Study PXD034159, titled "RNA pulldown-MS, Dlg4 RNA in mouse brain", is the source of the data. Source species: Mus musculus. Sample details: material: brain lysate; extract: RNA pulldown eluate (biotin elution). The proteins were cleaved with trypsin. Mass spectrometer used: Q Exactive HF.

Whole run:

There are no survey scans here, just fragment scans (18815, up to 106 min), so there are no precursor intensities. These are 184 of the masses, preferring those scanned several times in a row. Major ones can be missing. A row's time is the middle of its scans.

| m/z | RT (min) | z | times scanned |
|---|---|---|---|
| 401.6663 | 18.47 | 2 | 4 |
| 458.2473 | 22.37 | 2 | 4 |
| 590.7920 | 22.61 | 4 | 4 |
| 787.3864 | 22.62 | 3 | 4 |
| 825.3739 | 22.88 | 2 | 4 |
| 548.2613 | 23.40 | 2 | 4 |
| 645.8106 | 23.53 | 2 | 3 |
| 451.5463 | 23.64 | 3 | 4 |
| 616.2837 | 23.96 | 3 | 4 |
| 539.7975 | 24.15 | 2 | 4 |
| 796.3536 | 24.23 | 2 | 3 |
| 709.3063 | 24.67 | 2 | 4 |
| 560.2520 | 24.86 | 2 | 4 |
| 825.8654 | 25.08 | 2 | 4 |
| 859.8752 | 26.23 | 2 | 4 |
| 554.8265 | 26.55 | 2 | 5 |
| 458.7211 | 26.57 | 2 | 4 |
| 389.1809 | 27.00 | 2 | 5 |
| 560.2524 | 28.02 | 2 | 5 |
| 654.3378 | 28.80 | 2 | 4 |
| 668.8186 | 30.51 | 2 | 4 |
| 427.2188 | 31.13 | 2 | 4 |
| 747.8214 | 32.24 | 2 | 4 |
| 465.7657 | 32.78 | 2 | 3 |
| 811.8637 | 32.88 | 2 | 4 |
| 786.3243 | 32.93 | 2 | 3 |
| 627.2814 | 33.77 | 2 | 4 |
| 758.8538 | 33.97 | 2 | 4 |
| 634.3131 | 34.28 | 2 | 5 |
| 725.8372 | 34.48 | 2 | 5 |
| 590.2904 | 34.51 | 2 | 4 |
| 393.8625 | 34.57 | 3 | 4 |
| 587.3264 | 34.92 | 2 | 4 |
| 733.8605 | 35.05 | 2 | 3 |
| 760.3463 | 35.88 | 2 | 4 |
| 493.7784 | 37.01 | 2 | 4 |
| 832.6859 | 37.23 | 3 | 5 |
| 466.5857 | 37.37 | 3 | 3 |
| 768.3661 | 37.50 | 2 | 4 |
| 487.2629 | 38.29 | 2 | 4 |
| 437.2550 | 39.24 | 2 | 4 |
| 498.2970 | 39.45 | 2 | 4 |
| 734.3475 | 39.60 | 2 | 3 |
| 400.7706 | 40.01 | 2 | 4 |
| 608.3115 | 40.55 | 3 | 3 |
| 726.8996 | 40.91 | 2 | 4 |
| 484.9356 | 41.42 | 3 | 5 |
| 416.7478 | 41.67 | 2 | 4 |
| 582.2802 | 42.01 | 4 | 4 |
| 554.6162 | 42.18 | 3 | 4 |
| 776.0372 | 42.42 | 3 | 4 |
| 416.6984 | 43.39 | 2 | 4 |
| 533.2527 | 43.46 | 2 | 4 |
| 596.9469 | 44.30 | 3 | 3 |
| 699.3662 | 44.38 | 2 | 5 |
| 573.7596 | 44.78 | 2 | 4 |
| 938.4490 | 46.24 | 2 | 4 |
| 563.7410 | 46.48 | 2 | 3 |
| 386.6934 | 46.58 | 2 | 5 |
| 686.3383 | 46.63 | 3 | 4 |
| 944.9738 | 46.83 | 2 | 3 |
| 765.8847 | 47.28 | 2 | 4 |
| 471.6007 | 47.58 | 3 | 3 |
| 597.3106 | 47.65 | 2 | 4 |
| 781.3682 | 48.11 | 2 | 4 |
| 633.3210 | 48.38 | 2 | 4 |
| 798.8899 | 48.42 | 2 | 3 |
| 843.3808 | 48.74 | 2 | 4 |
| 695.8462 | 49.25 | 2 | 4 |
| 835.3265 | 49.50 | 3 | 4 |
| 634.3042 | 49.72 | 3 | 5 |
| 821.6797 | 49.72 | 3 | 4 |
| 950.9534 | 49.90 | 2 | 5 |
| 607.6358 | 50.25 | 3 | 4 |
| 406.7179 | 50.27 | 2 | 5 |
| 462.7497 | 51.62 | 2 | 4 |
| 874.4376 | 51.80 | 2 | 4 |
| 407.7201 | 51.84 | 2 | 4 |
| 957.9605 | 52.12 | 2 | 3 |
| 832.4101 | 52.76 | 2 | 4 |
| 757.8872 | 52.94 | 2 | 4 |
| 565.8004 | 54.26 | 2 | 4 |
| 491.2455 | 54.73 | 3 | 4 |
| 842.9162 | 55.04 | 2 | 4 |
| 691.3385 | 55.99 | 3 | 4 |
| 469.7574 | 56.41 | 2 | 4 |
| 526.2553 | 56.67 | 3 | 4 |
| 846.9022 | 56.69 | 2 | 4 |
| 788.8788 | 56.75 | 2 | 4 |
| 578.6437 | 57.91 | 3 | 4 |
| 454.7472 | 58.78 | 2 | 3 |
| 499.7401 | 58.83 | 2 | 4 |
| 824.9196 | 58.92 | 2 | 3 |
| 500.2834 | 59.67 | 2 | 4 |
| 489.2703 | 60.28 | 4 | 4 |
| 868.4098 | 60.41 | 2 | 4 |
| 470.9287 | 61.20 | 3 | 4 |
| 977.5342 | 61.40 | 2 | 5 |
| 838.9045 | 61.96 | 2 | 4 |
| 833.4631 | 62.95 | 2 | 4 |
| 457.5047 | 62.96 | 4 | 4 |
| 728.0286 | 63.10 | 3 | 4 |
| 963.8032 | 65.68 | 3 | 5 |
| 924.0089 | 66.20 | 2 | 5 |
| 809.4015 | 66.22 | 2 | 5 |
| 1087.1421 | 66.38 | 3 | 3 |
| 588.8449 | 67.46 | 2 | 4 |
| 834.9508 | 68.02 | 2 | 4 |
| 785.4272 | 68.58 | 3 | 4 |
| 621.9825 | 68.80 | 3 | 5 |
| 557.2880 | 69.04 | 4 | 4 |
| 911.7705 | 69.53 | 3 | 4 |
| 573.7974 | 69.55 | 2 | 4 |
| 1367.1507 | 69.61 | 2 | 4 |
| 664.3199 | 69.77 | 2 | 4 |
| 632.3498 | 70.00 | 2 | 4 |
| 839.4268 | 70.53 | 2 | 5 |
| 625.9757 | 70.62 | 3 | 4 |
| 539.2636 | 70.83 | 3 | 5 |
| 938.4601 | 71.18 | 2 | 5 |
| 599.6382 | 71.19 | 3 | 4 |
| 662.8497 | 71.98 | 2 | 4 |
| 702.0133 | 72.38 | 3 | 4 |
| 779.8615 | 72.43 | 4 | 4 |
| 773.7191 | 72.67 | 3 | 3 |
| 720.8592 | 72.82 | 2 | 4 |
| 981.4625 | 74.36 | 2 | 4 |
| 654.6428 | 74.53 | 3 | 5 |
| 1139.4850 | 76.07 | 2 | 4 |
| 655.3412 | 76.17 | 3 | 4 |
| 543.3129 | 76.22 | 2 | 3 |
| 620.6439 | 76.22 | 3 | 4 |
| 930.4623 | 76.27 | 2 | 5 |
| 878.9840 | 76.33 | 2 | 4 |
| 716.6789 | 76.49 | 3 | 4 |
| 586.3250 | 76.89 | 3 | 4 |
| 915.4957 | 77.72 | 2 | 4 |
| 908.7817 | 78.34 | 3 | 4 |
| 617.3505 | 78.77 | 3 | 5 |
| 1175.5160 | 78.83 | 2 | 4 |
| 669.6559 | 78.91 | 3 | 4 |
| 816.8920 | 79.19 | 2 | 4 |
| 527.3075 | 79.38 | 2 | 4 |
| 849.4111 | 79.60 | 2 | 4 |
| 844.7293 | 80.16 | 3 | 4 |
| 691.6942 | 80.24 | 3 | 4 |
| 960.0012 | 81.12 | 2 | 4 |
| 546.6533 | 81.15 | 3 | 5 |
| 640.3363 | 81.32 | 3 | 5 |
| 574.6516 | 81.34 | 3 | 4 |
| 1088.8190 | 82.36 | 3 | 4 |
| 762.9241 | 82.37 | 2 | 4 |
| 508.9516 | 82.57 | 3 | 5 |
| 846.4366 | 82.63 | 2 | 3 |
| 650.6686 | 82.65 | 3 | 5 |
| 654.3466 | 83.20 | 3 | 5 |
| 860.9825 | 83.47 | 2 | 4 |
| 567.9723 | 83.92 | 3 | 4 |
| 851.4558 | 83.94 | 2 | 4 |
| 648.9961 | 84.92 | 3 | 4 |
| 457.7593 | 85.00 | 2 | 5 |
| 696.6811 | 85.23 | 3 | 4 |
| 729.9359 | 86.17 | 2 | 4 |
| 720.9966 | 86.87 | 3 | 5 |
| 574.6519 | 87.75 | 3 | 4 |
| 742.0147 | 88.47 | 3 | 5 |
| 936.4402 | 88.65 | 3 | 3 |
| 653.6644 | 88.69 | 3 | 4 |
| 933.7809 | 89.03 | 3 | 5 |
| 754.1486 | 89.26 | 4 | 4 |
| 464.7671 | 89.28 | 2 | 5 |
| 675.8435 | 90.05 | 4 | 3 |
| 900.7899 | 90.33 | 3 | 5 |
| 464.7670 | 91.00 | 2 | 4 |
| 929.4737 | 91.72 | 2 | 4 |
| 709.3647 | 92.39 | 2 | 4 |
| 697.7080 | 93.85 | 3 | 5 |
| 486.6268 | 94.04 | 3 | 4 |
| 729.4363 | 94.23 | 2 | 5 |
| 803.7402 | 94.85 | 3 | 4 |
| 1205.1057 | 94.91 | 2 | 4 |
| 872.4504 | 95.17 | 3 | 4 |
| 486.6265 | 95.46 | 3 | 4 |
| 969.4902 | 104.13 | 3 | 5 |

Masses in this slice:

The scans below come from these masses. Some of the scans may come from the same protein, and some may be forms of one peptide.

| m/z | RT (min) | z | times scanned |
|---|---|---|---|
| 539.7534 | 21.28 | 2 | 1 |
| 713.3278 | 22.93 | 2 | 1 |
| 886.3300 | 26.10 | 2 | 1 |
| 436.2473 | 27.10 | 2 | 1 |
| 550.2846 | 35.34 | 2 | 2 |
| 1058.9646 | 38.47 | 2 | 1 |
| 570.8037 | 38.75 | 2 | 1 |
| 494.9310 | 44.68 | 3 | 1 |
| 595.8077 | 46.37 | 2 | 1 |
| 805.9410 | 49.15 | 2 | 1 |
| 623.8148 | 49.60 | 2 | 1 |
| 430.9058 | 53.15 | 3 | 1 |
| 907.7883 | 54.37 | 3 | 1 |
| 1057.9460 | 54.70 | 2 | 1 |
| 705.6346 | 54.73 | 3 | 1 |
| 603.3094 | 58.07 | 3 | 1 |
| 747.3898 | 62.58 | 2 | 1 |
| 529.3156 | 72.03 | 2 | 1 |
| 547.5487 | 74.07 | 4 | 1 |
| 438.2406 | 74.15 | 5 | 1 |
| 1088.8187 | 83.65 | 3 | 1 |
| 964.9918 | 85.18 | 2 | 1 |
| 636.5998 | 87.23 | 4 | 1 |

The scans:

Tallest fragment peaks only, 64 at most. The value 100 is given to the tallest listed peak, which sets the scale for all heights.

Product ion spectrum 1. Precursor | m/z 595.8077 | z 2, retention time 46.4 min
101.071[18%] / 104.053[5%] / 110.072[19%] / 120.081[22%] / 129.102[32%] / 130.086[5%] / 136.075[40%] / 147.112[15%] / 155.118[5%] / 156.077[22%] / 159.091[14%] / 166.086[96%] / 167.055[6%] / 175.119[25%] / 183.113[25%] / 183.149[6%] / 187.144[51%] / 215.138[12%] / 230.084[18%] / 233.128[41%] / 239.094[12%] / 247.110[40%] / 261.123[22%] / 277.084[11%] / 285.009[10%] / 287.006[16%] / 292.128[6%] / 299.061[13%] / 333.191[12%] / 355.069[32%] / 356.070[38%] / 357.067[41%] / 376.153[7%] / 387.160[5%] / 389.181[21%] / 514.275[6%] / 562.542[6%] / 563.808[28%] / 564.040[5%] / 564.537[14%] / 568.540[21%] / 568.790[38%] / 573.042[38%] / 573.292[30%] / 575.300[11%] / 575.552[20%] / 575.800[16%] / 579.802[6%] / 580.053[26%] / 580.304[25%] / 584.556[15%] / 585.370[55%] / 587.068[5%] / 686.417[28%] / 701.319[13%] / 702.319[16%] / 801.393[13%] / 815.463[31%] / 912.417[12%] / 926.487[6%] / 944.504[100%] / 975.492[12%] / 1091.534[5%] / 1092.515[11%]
Likeliest peptide: VM(ox)EETPSILR [0.99]
Labelled peaks:
m/z 104.053: imm. M
m/z 175.119: y1
m/z 183.113: b2-CH4SO
m/z 247.110: b2
m/z 376.153: b3
m/z 563.808: precursor-CH4SO++
m/z 585.370: y5
m/z 686.417: y6
m/z 815.463: y7
m/z 926.487: y8-H2O
m/z 944.504: y8
m/z 1091.534: y9

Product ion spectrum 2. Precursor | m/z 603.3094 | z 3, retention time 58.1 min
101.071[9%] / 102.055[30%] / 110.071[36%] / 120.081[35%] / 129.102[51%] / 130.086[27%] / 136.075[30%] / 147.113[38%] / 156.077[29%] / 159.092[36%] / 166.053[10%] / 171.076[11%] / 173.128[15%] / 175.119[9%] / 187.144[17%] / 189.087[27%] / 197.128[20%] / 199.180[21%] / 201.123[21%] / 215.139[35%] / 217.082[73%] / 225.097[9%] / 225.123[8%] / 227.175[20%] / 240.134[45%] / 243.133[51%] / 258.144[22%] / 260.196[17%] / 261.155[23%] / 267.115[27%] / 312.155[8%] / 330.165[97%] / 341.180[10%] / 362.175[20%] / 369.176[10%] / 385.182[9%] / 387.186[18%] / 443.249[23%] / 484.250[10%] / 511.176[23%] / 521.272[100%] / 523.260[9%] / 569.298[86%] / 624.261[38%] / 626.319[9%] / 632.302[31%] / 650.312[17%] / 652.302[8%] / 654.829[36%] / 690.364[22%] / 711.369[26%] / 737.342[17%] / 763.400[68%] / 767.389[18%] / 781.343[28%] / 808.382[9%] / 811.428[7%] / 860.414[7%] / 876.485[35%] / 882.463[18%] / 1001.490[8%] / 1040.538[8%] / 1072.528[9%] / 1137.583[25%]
Likeliest peptide: GSLELGNPSAAHLGDELK [0.99]
Labelled peaks:
m/z 102.055: imm. E
m/z 110.071: imm. H
m/z 129.102: y1-H2O
m/z 130.086: y1-NH3
m/z 147.113: y1
m/z 240.134: b3-H2O
m/z 258.144: b3
m/z 260.196: y2
m/z 369.176: b4-H2O
m/z 387.186: b4
m/z 569.298: y11++
m/z 626.319: y12++
m/z 654.829: y13++
m/z 711.369: y14++
m/z 811.428: y7
m/z 882.463: y8
m/z 1040.538: y10
m/z 1137.583: y11
Likely co-fragmented peptide: TDLLLEPYNK (2+), giving b2 217.082, y2 261.155, b3 330.165, b4 443.249, y4 521.272, y5 650.312, y6 763.400, y7 876.485

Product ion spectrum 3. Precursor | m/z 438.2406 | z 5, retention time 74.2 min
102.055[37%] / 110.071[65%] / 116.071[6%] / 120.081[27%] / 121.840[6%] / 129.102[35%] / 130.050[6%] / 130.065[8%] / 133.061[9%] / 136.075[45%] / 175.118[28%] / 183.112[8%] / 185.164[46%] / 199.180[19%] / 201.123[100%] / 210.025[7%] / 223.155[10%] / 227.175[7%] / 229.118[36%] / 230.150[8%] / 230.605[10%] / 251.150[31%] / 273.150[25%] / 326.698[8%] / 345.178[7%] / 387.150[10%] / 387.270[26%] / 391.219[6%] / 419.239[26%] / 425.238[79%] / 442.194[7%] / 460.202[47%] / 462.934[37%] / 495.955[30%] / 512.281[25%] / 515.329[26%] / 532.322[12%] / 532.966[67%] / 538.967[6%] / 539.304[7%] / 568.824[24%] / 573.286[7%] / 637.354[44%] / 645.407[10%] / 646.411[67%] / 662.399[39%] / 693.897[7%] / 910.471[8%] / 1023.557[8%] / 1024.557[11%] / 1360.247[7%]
Likeliest peptide: TKDDLEVIHLIEEHQLVR [0.99]
Labelled peaks:
m/z 102.055: imm. E
m/z 110.071: imm. H
m/z 175.118: y1
m/z 199.180: internal LI-CO
m/z 201.123: internal DL-CO
m/z 223.155: internal IH-CO
m/z 227.175: internal LI
m/z 229.118: internal DL
m/z 230.150: b2
m/z 230.605: b4++
m/z 251.150: internal IH
m/z 326.698: y5++
m/z 345.178: b3
m/z 387.270: y3
m/z 391.219: y6++
m/z 425.238: y10+++
m/z 442.194: b4-H2O
m/z 460.202: b4
m/z 462.934: y11+++
m/z 495.955: y12+++
m/z 512.281: y8++
m/z 515.329: y4
m/z 538.967: y13+++
m/z 539.304: y13+++ 13C
m/z 568.824: y9++
m/z 573.286: b5
m/z 637.354: y10++
m/z 693.897: y11++
m/z 910.471: y7
m/z 1023.557: y8

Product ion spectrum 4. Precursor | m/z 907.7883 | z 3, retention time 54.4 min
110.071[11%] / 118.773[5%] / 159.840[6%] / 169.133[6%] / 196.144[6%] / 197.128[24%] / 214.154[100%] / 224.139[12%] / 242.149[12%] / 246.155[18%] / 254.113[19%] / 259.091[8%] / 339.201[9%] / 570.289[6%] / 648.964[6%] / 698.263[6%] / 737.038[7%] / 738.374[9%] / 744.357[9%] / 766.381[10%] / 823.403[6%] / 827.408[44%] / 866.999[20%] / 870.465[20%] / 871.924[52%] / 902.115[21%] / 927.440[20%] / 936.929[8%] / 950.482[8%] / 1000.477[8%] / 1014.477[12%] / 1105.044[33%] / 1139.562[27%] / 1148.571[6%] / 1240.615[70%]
Likeliest peptide: QIPSSPLQQPASPNHPGDSPLPTEAR [0.90]
Labelled peaks:
m/z 110.071: imm. H
m/z 214.154: a2
m/z 224.139: b2-H2O
m/z 242.149: b2
m/z 246.155: y2
m/z 339.201: b3
m/z 570.289: y11++
m/z 744.357: y14++
m/z 823.403: y16++
m/z 827.408: y24+++
m/z 870.465: y8
m/z 871.924: y17++
m/z 902.115: precursor-NH3+++
m/z 927.440: y18-NH3++
m/z 1105.044: y21++
m/z 1139.562: y11
m/z 1148.571: y22++
m/z 1240.615: y24++

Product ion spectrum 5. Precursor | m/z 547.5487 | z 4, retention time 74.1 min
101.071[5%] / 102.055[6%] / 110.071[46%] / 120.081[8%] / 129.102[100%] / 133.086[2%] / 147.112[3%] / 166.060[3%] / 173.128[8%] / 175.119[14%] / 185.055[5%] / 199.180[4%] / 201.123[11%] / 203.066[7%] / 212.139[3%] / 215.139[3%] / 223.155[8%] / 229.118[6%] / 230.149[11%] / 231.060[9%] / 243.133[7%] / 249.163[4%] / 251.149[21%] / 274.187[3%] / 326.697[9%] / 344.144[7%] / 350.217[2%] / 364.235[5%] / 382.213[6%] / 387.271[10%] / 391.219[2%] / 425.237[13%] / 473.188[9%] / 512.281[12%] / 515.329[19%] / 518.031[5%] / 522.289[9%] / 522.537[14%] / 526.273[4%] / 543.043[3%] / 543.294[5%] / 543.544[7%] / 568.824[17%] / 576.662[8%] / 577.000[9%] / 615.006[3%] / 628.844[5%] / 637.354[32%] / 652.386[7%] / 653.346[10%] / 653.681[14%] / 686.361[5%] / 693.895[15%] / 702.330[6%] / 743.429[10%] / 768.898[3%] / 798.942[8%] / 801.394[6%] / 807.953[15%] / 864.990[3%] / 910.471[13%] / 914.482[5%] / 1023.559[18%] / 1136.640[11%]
Same neutral mass as scan 3, at another charge and at about the same time. Shared peaks include that scan's y6++, y7, y8, y8++, y9++, y10++, y10+++ and y11++.
Likeliest peptide: TKDDLEVIHLIEEHQLVR [0.98]
Labelled peaks:
m/z 101.071: imm. Q
m/z 102.055: imm. E
m/z 110.071: imm. H
m/z 175.119: y1
m/z 201.123: internal DL-CO
m/z 203.066: internal DD-CO
m/z 212.139: b2-H2O
m/z 215.139: internal LE-CO
m/z 223.155: internal IH-CO
m/z 229.118: internal DL
m/z 230.149: b2
m/z 231.060: internal DD
m/z 243.133: internal LE
m/z 251.149: internal IH
m/z 274.187: y2
m/z 326.697: y5++
m/z 344.144: internal DDL
m/z 350.217: internal VIH
m/z 364.235: internal IHL
m/z 382.213: y6-H2O++
m/z 387.271: y3
m/z 391.219: y6++
m/z 425.237: y10+++
m/z 473.188: internal DDLE
m/z 512.281: y8++
m/z 515.329: y4
m/z 522.289: y17++++
m/z 522.537: y17++++ 13C
m/z 526.273: b9++
m/z 543.043: precursor-H2O++++
m/z 543.294: precursor-NH3++++
m/z 543.544: precursor-NH3++++ 13C
m/z 568.824: y9++
m/z 576.662: y14+++
m/z 577.000: y14+++ 13C
m/z 615.006: y15+++
m/z 628.844: y10-NH3++
m/z 637.354: y10++
m/z 652.386: y5
m/z 653.346: y16+++
m/z 653.681: y16+++ 13C
m/z 693.895: y11++
m/z 702.330: b6
m/z 743.429: y12++
m/z 798.942: y13-H2O++
m/z 801.394: b7
m/z 807.953: y13++
m/z 910.471: y7
m/z 914.482: b8
m/z 1023.559: y8
m/z 1136.640: y9

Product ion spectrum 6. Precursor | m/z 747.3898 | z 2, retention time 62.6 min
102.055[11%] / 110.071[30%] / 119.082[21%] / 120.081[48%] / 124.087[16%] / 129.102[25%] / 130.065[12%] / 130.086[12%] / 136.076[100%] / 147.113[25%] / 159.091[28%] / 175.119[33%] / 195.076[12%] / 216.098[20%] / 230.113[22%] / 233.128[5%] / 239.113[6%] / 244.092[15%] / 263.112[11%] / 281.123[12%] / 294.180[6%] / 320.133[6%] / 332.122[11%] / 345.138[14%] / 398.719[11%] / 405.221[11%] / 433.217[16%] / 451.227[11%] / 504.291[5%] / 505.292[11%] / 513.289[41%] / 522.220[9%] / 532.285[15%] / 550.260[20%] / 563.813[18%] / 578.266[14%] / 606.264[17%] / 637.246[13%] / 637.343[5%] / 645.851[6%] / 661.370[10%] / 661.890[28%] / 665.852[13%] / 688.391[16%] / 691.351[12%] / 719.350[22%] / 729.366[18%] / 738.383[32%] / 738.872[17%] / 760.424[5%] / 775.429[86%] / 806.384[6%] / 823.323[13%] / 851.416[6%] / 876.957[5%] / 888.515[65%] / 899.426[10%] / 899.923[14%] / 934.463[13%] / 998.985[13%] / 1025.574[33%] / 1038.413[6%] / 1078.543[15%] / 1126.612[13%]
Likeliest peptide: YGFTHLSTGELLR [0.99]
Labelled peaks:
m/z 102.055: imm. E
m/z 110.071: imm. H
m/z 120.081: imm. F
m/z 136.076: imm. Y
m/z 175.119: y1
m/z 239.113: internal TH
m/z 504.291: y9-H2O++
m/z 513.289: y9++
m/z 563.813: y10++
m/z 578.266: a5
m/z 606.264: b5
m/z 637.343: y11++
m/z 665.852: y12++
m/z 688.391: y6
m/z 691.351: a6
m/z 719.350: b6
m/z 738.383: precursor-H2O++
m/z 738.872: precursor-NH3++
m/z 775.429: y7
m/z 806.384: b7
m/z 888.515: y8
m/z 1025.574: y9
m/z 1126.612: y10

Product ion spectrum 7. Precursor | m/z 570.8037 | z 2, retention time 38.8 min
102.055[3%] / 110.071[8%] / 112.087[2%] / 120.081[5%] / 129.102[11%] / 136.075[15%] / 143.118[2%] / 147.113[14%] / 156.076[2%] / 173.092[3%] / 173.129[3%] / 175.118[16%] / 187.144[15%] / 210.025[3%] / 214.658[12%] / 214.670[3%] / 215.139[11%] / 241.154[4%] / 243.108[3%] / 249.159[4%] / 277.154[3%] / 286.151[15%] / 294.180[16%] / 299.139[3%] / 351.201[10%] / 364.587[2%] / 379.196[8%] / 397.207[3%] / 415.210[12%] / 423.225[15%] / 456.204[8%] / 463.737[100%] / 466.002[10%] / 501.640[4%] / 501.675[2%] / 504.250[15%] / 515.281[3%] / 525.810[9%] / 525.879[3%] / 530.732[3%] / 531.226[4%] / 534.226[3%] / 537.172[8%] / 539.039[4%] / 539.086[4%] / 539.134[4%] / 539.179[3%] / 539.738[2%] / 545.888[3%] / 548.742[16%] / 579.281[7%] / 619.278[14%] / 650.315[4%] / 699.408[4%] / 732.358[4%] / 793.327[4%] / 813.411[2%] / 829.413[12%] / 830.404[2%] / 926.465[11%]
Likeliest peptide: TLPPLN(deam)GGQSR [0.99]
Labelled peaks:
m/z 112.087: imm. R-NH3
m/z 175.118: y1
m/z 187.144: a2
m/z 215.139: b2
m/z 243.108: internal GGQ
m/z 294.180: b3-H2O
m/z 415.210: y8++
m/z 423.225: internal PPLN(deam)
m/z 463.737: y9++
m/z 504.250: y5
m/z 619.278: y6
m/z 732.358: y7
m/z 829.413: y8
m/z 926.465: y9

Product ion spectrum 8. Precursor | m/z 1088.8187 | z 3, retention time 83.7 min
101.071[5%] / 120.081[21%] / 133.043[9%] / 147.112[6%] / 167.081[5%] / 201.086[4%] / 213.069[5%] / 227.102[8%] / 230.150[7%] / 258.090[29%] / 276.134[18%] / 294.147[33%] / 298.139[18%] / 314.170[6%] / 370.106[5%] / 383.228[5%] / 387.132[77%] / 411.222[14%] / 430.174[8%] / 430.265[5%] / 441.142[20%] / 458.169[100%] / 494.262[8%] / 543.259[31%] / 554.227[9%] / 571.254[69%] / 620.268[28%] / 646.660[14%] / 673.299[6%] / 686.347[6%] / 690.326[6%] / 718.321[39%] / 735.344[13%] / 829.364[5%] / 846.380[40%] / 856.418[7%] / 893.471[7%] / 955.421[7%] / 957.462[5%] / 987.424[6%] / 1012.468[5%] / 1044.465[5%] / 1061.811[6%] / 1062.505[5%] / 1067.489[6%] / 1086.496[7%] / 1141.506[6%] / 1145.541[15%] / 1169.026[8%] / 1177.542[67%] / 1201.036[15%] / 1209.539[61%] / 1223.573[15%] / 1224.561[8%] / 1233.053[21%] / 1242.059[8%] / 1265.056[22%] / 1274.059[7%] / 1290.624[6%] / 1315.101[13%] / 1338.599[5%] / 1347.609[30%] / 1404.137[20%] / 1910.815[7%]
Likeliest peptide: unassigned

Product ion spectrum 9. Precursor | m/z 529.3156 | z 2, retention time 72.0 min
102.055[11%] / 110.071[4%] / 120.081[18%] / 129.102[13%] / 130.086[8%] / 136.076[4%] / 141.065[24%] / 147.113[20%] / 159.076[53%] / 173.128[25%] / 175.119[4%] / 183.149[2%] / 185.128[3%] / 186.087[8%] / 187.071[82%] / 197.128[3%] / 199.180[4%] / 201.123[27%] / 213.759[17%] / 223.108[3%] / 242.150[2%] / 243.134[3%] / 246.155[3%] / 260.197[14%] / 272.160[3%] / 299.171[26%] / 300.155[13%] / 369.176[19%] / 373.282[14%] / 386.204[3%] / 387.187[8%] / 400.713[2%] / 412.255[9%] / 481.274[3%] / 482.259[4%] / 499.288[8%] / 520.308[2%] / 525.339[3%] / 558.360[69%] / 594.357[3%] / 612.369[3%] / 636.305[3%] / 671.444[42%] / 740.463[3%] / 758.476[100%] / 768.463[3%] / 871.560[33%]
Likeliest peptide: GELSIGQLLK [0.99]
Labelled peaks:
m/z 102.055: imm. E
m/z 129.102: y1-H2O
m/z 130.086: y1-NH3
m/z 147.113: y1
m/z 159.076: a2
m/z 173.128: internal LS-CO
m/z 186.087: internal GQ
m/z 187.071: b2
m/z 201.123: internal LS
m/z 242.150: internal QL
m/z 243.134: internal EL
m/z 260.197: y2
m/z 272.160: a3
m/z 299.171: internal IGQ
m/z 300.155: b3
m/z 369.176: b4-H2O
m/z 373.282: y3
m/z 386.204: internal SIGQ
m/z 387.187: b4
m/z 412.255: internal IGQL
m/z 482.259: b5-H2O
m/z 520.308: precursor-H2O++
m/z 558.360: y5
m/z 671.444: y6
m/z 740.463: y7-H2O
m/z 758.476: y7
m/z 871.560: y8

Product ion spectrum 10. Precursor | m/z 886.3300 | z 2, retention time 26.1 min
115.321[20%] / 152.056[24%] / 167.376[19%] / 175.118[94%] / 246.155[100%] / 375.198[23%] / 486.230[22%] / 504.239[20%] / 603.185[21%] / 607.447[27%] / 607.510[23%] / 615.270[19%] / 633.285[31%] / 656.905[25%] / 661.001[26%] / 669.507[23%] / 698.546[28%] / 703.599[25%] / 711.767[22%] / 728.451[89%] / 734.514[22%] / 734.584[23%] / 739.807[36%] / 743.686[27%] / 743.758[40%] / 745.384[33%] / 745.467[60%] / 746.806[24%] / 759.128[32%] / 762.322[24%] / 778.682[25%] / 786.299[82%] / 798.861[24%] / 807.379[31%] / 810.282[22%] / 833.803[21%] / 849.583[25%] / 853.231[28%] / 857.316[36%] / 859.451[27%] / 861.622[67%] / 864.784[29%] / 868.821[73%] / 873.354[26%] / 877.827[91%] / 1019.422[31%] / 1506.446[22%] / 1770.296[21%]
Likeliest peptide: EC(cam)YEEFC(cam)SYEEAR [0.90]
Labelled peaks:
m/z 175.118: y1
m/z 246.155: y2
m/z 375.198: y3
m/z 486.230: y4-H2O
m/z 504.239: y4
m/z 877.827: precursor-NH3++

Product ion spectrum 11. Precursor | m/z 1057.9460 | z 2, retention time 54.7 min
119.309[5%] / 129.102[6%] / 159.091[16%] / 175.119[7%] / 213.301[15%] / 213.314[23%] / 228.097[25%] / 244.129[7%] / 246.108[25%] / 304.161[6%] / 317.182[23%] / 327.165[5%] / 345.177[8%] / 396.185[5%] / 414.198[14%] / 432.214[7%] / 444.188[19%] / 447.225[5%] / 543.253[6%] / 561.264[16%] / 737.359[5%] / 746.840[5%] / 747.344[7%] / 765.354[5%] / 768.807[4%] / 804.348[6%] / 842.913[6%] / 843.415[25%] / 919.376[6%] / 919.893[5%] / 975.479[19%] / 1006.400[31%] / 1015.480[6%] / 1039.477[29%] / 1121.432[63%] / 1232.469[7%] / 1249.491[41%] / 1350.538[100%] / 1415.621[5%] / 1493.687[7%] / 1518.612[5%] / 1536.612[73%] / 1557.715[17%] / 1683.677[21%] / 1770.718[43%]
Likeliest peptide: STGVSFWTQDSDENEQER [0.99]
Labelled peaks:
m/z 159.091: imm. W
m/z 175.119: y1
m/z 228.097: b3-H2O
m/z 244.129: internal GVS
m/z 246.108: b3
m/z 304.161: y2
m/z 317.182: a4
m/z 327.165: b4-H2O
m/z 345.177: b4
m/z 414.198: b5-H2O
m/z 543.253: y4-H2O
m/z 561.264: y4
m/z 737.359: a7
m/z 747.344: b7-H2O
m/z 765.354: b7
m/z 768.807: y12++
m/z 804.348: y6
m/z 919.376: y7
m/z 1006.400: y8
m/z 1121.432: y9
m/z 1232.469: y10-NH3
m/z 1249.491: y10
m/z 1350.538: y11
m/z 1518.612: y12-H2O
m/z 1536.612: y12
m/z 1683.677: b15
m/z 1770.718: y14

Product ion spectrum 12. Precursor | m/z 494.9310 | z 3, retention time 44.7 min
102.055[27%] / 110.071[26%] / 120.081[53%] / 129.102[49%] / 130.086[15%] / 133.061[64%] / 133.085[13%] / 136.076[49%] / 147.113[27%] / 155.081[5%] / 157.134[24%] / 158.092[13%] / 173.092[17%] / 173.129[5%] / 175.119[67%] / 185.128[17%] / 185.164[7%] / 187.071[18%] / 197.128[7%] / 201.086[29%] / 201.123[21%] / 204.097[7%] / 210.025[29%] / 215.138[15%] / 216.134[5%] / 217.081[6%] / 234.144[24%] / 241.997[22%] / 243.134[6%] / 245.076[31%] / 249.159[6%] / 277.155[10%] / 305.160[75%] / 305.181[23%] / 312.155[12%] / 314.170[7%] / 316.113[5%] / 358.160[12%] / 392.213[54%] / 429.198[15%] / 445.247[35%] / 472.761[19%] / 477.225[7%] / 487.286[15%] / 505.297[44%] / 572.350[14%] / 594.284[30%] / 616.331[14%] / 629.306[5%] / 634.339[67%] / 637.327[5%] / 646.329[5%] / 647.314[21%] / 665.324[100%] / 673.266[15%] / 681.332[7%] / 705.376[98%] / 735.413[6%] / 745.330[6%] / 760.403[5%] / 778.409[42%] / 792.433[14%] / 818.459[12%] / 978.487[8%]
Likeliest peptide: KTGSYGALAEISASK [0.99]
Labelled peaks:
m/z 102.055: imm. E
m/z 129.102: y1-H2O
m/z 130.086: y1-NH3
m/z 136.076: imm. Y
m/z 147.113: y1
m/z 157.134: internal AL-CO
m/z 173.092: internal AE-CO
m/z 173.129: internal IS-CO
m/z 185.128: internal AL
m/z 201.086: internal AE
m/z 201.123: internal IS
m/z 215.138: internal EI-CO
m/z 216.134: y2-H2O
m/z 234.144: y2
m/z 243.134: internal EI
m/z 305.181: y3
m/z 314.170: internal LAE
m/z 392.213: y4
m/z 487.286: y5-H2O
m/z 505.297: y5
m/z 594.284: b6
m/z 616.331: y6-H2O
m/z 634.339: y6
m/z 637.327: a7
m/z 647.314: b7-H2O
m/z 665.324: b7
m/z 705.376: y7
m/z 760.403: b8-H2O
m/z 778.409: b8
m/z 818.459: y8
m/z 978.487: b10

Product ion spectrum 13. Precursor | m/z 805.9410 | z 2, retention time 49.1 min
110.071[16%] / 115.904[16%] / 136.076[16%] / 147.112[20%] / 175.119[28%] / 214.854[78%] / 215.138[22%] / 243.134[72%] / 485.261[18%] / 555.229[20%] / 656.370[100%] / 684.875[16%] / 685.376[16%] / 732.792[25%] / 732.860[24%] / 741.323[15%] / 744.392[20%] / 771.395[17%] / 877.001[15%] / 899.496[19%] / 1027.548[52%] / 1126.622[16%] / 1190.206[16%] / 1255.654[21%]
Likeliest peptide: EIIEVQKDPEALAR [0.99]
Labelled peaks:
m/z 175.119: y1
m/z 215.138: a2
m/z 243.134: b2
m/z 485.261: b4
m/z 656.370: y6
m/z 684.875: y12++
m/z 685.376: y12++ 13C
m/z 771.395: y7
m/z 899.496: y8
m/z 1027.548: y9
m/z 1126.622: y10
m/z 1255.654: y11

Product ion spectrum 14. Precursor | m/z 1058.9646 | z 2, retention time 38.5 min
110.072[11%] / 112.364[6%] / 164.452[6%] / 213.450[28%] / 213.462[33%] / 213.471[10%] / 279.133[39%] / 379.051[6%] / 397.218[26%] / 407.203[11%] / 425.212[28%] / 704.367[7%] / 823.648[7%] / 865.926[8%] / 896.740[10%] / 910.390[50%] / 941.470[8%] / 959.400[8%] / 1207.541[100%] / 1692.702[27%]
Likeliest peptide: SISHPESGDPPTMAEGEGYR [0.60]
Labelled peaks:
m/z 110.072: imm. H
m/z 397.218: a4
m/z 407.203: b4-H2O
m/z 425.212: b4
m/z 910.390: b9
m/z 1207.541: y11
m/z 1692.702: y16

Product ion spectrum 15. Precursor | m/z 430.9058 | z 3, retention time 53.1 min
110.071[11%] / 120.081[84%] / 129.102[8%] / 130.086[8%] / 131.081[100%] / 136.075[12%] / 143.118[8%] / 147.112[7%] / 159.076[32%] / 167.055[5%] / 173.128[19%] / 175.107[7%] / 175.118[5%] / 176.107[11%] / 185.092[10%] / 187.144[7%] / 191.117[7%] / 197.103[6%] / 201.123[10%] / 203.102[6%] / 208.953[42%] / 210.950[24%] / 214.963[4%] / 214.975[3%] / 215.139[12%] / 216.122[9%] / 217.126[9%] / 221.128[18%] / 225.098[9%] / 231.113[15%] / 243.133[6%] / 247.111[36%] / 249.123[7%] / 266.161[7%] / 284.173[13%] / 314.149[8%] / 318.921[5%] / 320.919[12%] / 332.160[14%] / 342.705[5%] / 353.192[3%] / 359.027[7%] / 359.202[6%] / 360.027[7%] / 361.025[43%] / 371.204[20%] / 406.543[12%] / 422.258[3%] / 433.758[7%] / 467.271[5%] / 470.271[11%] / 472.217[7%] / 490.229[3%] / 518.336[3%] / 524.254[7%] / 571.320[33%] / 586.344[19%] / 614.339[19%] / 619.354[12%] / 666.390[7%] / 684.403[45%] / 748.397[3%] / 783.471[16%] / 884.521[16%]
Likeliest peptide: SAFTTVLTVSHK [0.99]
Labelled peaks:
m/z 110.071: imm. H
m/z 120.081: imm. F
m/z 129.102: y1-H2O
m/z 130.086: y1-NH3
m/z 131.081: a2
m/z 147.112: y1
m/z 159.076: b2
m/z 173.128: internal TV-CO
m/z 175.107: internal TT-CO
m/z 185.092: internal TT-H2O
m/z 187.144: internal LT-CO
m/z 197.103: internal SH-CO
m/z 201.123: internal TV
m/z 203.102: internal TT
m/z 215.139: internal LT
m/z 221.128: internal FT-CO
m/z 225.098: internal SH
m/z 231.113: internal FT-H2O
m/z 249.123: internal FT
m/z 266.161: y2-H2O
m/z 284.173: y2
m/z 342.705: y6++
m/z 353.192: y3-H2O
m/z 371.204: y3
m/z 433.758: y8-H2O++
m/z 470.271: y4
m/z 490.229: b5-H2O
m/z 571.320: y5
m/z 666.390: y6-H2O
m/z 684.403: y6
m/z 783.471: y7
m/z 884.521: y8

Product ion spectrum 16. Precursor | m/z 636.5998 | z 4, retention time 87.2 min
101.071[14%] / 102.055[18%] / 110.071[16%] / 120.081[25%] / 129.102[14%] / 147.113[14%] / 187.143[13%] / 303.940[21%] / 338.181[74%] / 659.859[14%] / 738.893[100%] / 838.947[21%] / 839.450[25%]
Likeliest peptide: DKPVTVVQSIGTEVIGTLRPDYR [0.60]
Labelled peaks:
m/z 101.071: imm. Q
m/z 102.055: imm. E
m/z 338.181: y2
m/z 659.859: y11++
m/z 738.893: y13++
m/z 838.947: y15++
m/z 839.450: y15++ 13C

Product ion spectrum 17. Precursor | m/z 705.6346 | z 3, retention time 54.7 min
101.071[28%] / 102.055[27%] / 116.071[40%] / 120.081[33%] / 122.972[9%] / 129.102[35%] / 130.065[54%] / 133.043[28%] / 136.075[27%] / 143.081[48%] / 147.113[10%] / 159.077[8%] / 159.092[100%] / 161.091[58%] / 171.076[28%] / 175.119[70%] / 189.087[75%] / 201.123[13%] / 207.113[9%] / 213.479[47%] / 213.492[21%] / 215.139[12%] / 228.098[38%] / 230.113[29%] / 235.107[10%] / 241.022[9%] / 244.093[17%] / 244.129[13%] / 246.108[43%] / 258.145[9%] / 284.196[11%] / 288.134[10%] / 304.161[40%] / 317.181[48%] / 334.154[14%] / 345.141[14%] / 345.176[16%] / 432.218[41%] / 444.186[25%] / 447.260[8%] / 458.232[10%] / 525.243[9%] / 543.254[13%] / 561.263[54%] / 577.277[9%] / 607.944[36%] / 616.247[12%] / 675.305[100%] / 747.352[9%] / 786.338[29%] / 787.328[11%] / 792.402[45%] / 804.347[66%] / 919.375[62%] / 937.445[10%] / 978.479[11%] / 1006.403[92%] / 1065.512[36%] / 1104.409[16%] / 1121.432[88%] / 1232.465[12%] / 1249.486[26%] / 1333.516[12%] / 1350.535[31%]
Same neutral mass as scan 11, in a different charge state and at about the same time. The peaks in common include that scan's y2, y4, y6, y7, y8, y9, y10 and y11.
Likeliest peptide: STGVSFWTQDSDENEQER [0.99]
Labelled peaks:
m/z 101.071: imm. Q
m/z 102.055: imm. E
m/z 120.081: imm. F
m/z 159.077: internal TG
m/z 159.092: imm. W
m/z 161.091: a2
m/z 171.076: b2-H2O
m/z 175.119: y1
m/z 189.087: b2
m/z 207.113: internal SF-CO
m/z 228.098: b3-H2O
m/z 230.113: internal TQ
m/z 235.107: internal SF
m/z 244.093: internal QD
m/z 244.129: internal GVS
m/z 246.108: b3
m/z 258.145: internal TGV
m/z 288.134: internal WT
m/z 304.161: y2
m/z 317.181: a4
m/z 334.154: internal FW
m/z 345.141: internal TQD
m/z 345.176: b4
m/z 432.218: y3
m/z 543.254: y4-H2O
m/z 561.263: y4
m/z 616.247: y10-H2O++
m/z 675.305: y5
m/z 786.338: y6-H2O
m/z 804.347: y6
m/z 919.375: y7
m/z 1006.403: y8
m/z 1104.409: y9-NH3
m/z 1121.432: y9
m/z 1232.465: y10-NH3
m/z 1249.486: y10
m/z 1333.516: y11-NH3
m/z 1350.535: y11

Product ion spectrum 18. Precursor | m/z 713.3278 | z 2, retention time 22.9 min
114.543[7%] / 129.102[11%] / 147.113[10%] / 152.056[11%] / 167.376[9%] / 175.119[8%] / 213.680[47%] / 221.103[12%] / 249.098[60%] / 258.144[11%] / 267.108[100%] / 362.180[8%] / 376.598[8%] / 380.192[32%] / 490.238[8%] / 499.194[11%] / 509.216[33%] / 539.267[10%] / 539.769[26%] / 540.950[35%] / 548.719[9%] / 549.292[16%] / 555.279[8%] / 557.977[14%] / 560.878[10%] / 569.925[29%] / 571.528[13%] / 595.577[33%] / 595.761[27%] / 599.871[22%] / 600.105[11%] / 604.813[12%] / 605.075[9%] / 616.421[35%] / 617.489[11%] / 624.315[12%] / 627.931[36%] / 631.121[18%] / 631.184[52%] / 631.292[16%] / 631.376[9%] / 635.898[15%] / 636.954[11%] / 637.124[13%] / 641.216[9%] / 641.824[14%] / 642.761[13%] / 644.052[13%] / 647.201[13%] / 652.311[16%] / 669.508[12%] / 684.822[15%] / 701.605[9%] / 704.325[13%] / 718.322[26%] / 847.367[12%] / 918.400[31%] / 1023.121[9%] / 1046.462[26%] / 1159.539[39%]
Likeliest peptide: EHLQAESPEEEK [0.99]
Labelled peaks:
m/z 129.102: y1-H2O
m/z 147.113: y1
m/z 249.098: b2-H2O
m/z 258.144: y2-H2O
m/z 267.108: b2
m/z 362.180: b3-H2O
m/z 380.192: b3
m/z 490.238: b4-H2O
m/z 631.292: y5
m/z 704.325: precursor-H2O++
m/z 718.322: y6
m/z 847.367: y7
m/z 918.400: y8
m/z 1046.462: y9
m/z 1159.539: y10

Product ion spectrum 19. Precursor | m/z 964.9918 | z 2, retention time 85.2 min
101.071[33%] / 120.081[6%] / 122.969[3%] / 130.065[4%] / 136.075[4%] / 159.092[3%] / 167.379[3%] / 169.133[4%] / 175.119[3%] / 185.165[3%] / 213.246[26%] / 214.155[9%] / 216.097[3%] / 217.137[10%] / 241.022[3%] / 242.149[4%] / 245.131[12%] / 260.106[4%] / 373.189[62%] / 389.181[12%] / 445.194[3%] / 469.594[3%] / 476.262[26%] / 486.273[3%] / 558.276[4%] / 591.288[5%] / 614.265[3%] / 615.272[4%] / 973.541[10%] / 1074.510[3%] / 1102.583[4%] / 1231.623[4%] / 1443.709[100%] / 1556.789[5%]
Likeliest peptide: LMQIPDEEGIVIDGFPR [0.99]
Labelled peaks:
m/z 101.071: imm. Q
m/z 120.081: imm. F
m/z 175.119: y1
m/z 214.155: internal QI-CO
m/z 217.137: a2
m/z 242.149: internal QI
m/z 245.131: b2
m/z 260.106: internal MQ
m/z 373.189: b3
m/z 476.262: y4
m/z 486.273: b4
m/z 591.288: y5
m/z 973.541: y9
m/z 1102.583: y10
m/z 1231.623: y11
m/z 1443.709: y13
m/z 1556.789: y14

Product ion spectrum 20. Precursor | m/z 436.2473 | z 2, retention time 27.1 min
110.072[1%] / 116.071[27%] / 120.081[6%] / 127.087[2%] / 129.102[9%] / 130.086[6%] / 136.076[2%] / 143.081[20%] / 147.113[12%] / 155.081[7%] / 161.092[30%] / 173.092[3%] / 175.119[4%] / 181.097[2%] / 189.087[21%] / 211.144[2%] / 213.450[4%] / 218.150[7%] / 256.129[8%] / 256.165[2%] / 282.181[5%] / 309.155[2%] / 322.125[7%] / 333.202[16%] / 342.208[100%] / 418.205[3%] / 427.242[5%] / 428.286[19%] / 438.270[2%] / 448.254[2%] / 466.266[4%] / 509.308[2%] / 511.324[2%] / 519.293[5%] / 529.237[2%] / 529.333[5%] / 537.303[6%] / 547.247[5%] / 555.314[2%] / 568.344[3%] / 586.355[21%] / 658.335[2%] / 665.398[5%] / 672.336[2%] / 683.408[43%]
Likeliest peptide: STPGTPLAK [0.99]
Labelled peaks:
m/z 127.087: internal PG-CO
m/z 129.102: y1-H2O
m/z 130.086: y1-NH3
m/z 147.113: y1
m/z 155.081: internal PG
m/z 161.092: a2
m/z 189.087: b2
m/z 211.144: internal PL
m/z 218.150: y2
m/z 256.129: internal TPG
m/z 256.165: y5-H2O++
m/z 282.181: internal PLA
m/z 333.202: y7-H2O++
m/z 342.208: y7++
m/z 427.242: precursor-H2O++
m/z 428.286: y4
m/z 466.266: internal PGTPL
m/z 511.324: y5-H2O
m/z 529.333: y5
m/z 537.303: internal PGTPLA
m/z 568.344: y6-H2O
m/z 586.355: y6
m/z 665.398: y7-H2O
m/z 683.408: y7

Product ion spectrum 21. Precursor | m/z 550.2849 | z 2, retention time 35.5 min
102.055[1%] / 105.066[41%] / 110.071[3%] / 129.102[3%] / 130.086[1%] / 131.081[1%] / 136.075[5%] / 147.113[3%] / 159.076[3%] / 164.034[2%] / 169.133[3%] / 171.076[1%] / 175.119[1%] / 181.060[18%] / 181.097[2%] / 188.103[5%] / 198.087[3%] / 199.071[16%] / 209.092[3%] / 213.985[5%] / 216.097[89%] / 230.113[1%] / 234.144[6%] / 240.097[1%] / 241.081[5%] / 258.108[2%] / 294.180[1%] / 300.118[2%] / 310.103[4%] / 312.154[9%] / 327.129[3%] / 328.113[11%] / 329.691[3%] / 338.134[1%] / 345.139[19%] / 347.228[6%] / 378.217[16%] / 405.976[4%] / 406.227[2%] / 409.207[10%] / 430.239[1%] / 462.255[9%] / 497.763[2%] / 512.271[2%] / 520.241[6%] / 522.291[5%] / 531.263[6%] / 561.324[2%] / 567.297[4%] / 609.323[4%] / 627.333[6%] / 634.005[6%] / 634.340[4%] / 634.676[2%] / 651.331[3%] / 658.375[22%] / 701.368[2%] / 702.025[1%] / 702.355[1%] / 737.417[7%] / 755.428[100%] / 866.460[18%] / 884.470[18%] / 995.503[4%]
Likeliest peptide: SQEPPVDLSK [0.99]
Labelled peaks:
m/z 102.055: imm. E
m/z 129.102: y1-H2O
m/z 130.086: y1-NH3
m/z 147.113: y1
m/z 188.103: a2
m/z 198.087: b2-H2O
m/z 199.071: b2-NH3
m/z 216.097: b2
m/z 230.113: internal QE-CO
m/z 234.144: y2
m/z 240.097: internal QE-H2O
m/z 258.108: internal QE
m/z 294.180: internal PPV
m/z 312.154: internal PVD
m/z 327.129: b3-H2O
m/z 328.113: b3-NH3
m/z 329.691: y6++
m/z 345.139: b3
m/z 347.228: y3
m/z 378.217: y7++
m/z 409.207: internal PPVD
m/z 462.255: y4
m/z 497.763: y9-H2O++
m/z 512.271: internal PVDLS
m/z 522.291: internal PPVDL
m/z 561.324: y5
m/z 609.323: internal PPVDLS
m/z 658.375: y6
m/z 737.417: y7-H2O
m/z 755.428: y7
m/z 866.460: y8-H2O
m/z 884.470: y8
m/z 995.503: y9-NH3

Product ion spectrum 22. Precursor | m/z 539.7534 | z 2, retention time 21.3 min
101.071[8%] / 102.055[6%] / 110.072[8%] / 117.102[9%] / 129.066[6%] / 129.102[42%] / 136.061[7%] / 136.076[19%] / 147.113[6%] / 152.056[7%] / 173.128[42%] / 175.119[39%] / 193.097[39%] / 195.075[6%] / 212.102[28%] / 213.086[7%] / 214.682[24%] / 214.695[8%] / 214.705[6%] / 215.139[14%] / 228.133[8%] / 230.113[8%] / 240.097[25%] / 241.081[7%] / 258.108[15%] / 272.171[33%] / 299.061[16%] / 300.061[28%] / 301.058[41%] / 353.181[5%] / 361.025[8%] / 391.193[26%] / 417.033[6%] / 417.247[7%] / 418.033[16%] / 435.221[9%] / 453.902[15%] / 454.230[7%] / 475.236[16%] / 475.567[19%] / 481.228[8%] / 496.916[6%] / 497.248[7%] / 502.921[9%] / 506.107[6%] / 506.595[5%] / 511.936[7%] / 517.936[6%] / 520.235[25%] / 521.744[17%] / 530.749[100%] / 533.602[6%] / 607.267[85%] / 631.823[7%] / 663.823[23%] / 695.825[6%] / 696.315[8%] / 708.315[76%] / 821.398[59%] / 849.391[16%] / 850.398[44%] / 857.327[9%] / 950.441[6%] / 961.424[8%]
Likeliest peptide: QELTSESER [0.99]
Labelled peaks:
m/z 101.071: a1
m/z 102.055: imm. E
m/z 175.119: y1
m/z 215.139: internal LT
m/z 230.113: a2
m/z 240.097: b2-H2O
m/z 241.081: b2-NH3
m/z 258.108: b2
m/z 353.181: b3-H2O
m/z 391.193: y3
m/z 454.230: b4-H2O
m/z 520.235: y4
m/z 530.749: precursor-H2O++
m/z 607.267: y5
m/z 708.315: y6
m/z 821.398: y7
m/z 950.441: y8

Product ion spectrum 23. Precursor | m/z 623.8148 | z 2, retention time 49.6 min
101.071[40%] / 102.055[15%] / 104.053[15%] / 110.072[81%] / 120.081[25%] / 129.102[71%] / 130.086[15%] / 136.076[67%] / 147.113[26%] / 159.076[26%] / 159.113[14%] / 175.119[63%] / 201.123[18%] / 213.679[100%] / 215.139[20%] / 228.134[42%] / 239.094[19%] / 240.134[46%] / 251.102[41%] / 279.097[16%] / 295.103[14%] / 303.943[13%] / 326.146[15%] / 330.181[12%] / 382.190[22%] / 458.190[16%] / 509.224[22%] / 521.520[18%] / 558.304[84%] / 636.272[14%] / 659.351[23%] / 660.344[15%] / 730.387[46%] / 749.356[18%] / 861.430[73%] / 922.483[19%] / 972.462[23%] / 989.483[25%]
Likeliest peptide: ASVQMATPGAWK [0.99]
Labelled peaks:
m/z 101.071: imm. Q
m/z 104.053: imm. M
m/z 129.102: y1-H2O
m/z 130.086: y1-NH3
m/z 147.113: y1
m/z 159.076: b2
m/z 240.134: b3-H2O
m/z 330.181: y6++
m/z 558.304: y5
m/z 659.351: y6
m/z 730.387: y7
m/z 861.430: y8
m/z 972.462: y9-NH3
m/z 989.483: y9

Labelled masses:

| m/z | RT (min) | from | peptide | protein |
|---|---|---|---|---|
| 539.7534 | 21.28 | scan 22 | QELTSESER | Ak5 |
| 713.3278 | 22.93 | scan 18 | EHLQAESPEEEK | Kif21b |
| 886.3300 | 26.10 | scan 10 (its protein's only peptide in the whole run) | EC(cam)YEEFC(cam)SYEEAR | Prrg4 (rests on one peptide) |
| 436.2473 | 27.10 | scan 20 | STPGTPLAK | Myl6b |
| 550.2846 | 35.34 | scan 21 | SQEPPVDLSK | Myl6b |
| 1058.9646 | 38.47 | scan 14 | SISHPESGDPPTMAEGEGYR (uncertain) | Acot11, if the peptide is right |
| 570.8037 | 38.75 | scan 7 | TLPPLN(deam)GGQSR | Ak5 |
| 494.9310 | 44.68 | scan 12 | KTGSYGALAEISASK | Ppp1r12a |
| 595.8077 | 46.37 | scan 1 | VM(ox)EETPSILR | Rab11fip2 |
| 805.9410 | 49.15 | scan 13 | EIIEVQKDPEALAR | Appl2 |
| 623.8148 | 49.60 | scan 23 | ASVQMATPGAWK | Svil |
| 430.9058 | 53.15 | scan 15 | SAFTTVLTVSHK | Dmxl2 |
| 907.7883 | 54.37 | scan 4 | QIPSSPLQQPASPNHPGDSPLPTEAR | Svil |
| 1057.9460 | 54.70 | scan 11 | STGVSFWTQDSDENEQER | Ppp1r12a |
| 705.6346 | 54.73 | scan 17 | STGVSFWTQDSDENEQER | Ppp1r12a |
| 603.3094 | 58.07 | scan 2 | GSLELGNPSAAHLGDELK | Svil |
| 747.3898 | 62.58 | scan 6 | YGFTHLSTGELLR | Ak5 |
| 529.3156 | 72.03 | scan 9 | GELSIGQLLK | Acot11 |
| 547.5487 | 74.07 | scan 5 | TKDDLEVIHLIEEHQLVR | RO60 |
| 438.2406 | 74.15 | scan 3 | TKDDLEVIHLIEEHQLVR | RO60 |
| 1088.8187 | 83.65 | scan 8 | no label | - |
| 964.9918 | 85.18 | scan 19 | LMQIPDEEGIVIDGFPR | Ak5 |
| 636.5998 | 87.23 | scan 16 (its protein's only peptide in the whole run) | DKPVTVVQSIGTEVIGTLRPDYR (uncertain) | Hepacam, if the peptide is right (rests on one peptide) |

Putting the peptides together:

- Scans 2, 4 and 23: 3 peptides of Supervillin (Svil, Q8K4L3). These scans cover residues 230-255, 959-976 and 1030-1041 of its 2170 residues.
- Scans 6, 7, 19 and 22: 4 peptides of Adenylate kinase isoenzyme 5 (Ak5, Q920P5). These scans cover residues 66-76, 206-222 and 400-421 of its 562 residues.
- Scans 11, 12 and 17: 2 peptides of Protein phosphatase 1 regulatory subunit 12A (Ppp1r12a, Q9DBR7). These scans cover residues 442-456 and 851-868 of its 1029 residues.
- Scans 20 and 21: 2 peptides of Myosin light chain 6B (Myl6b, Q8CI43). These scans cover residues 24-32 and 46-55 of its 207 residues.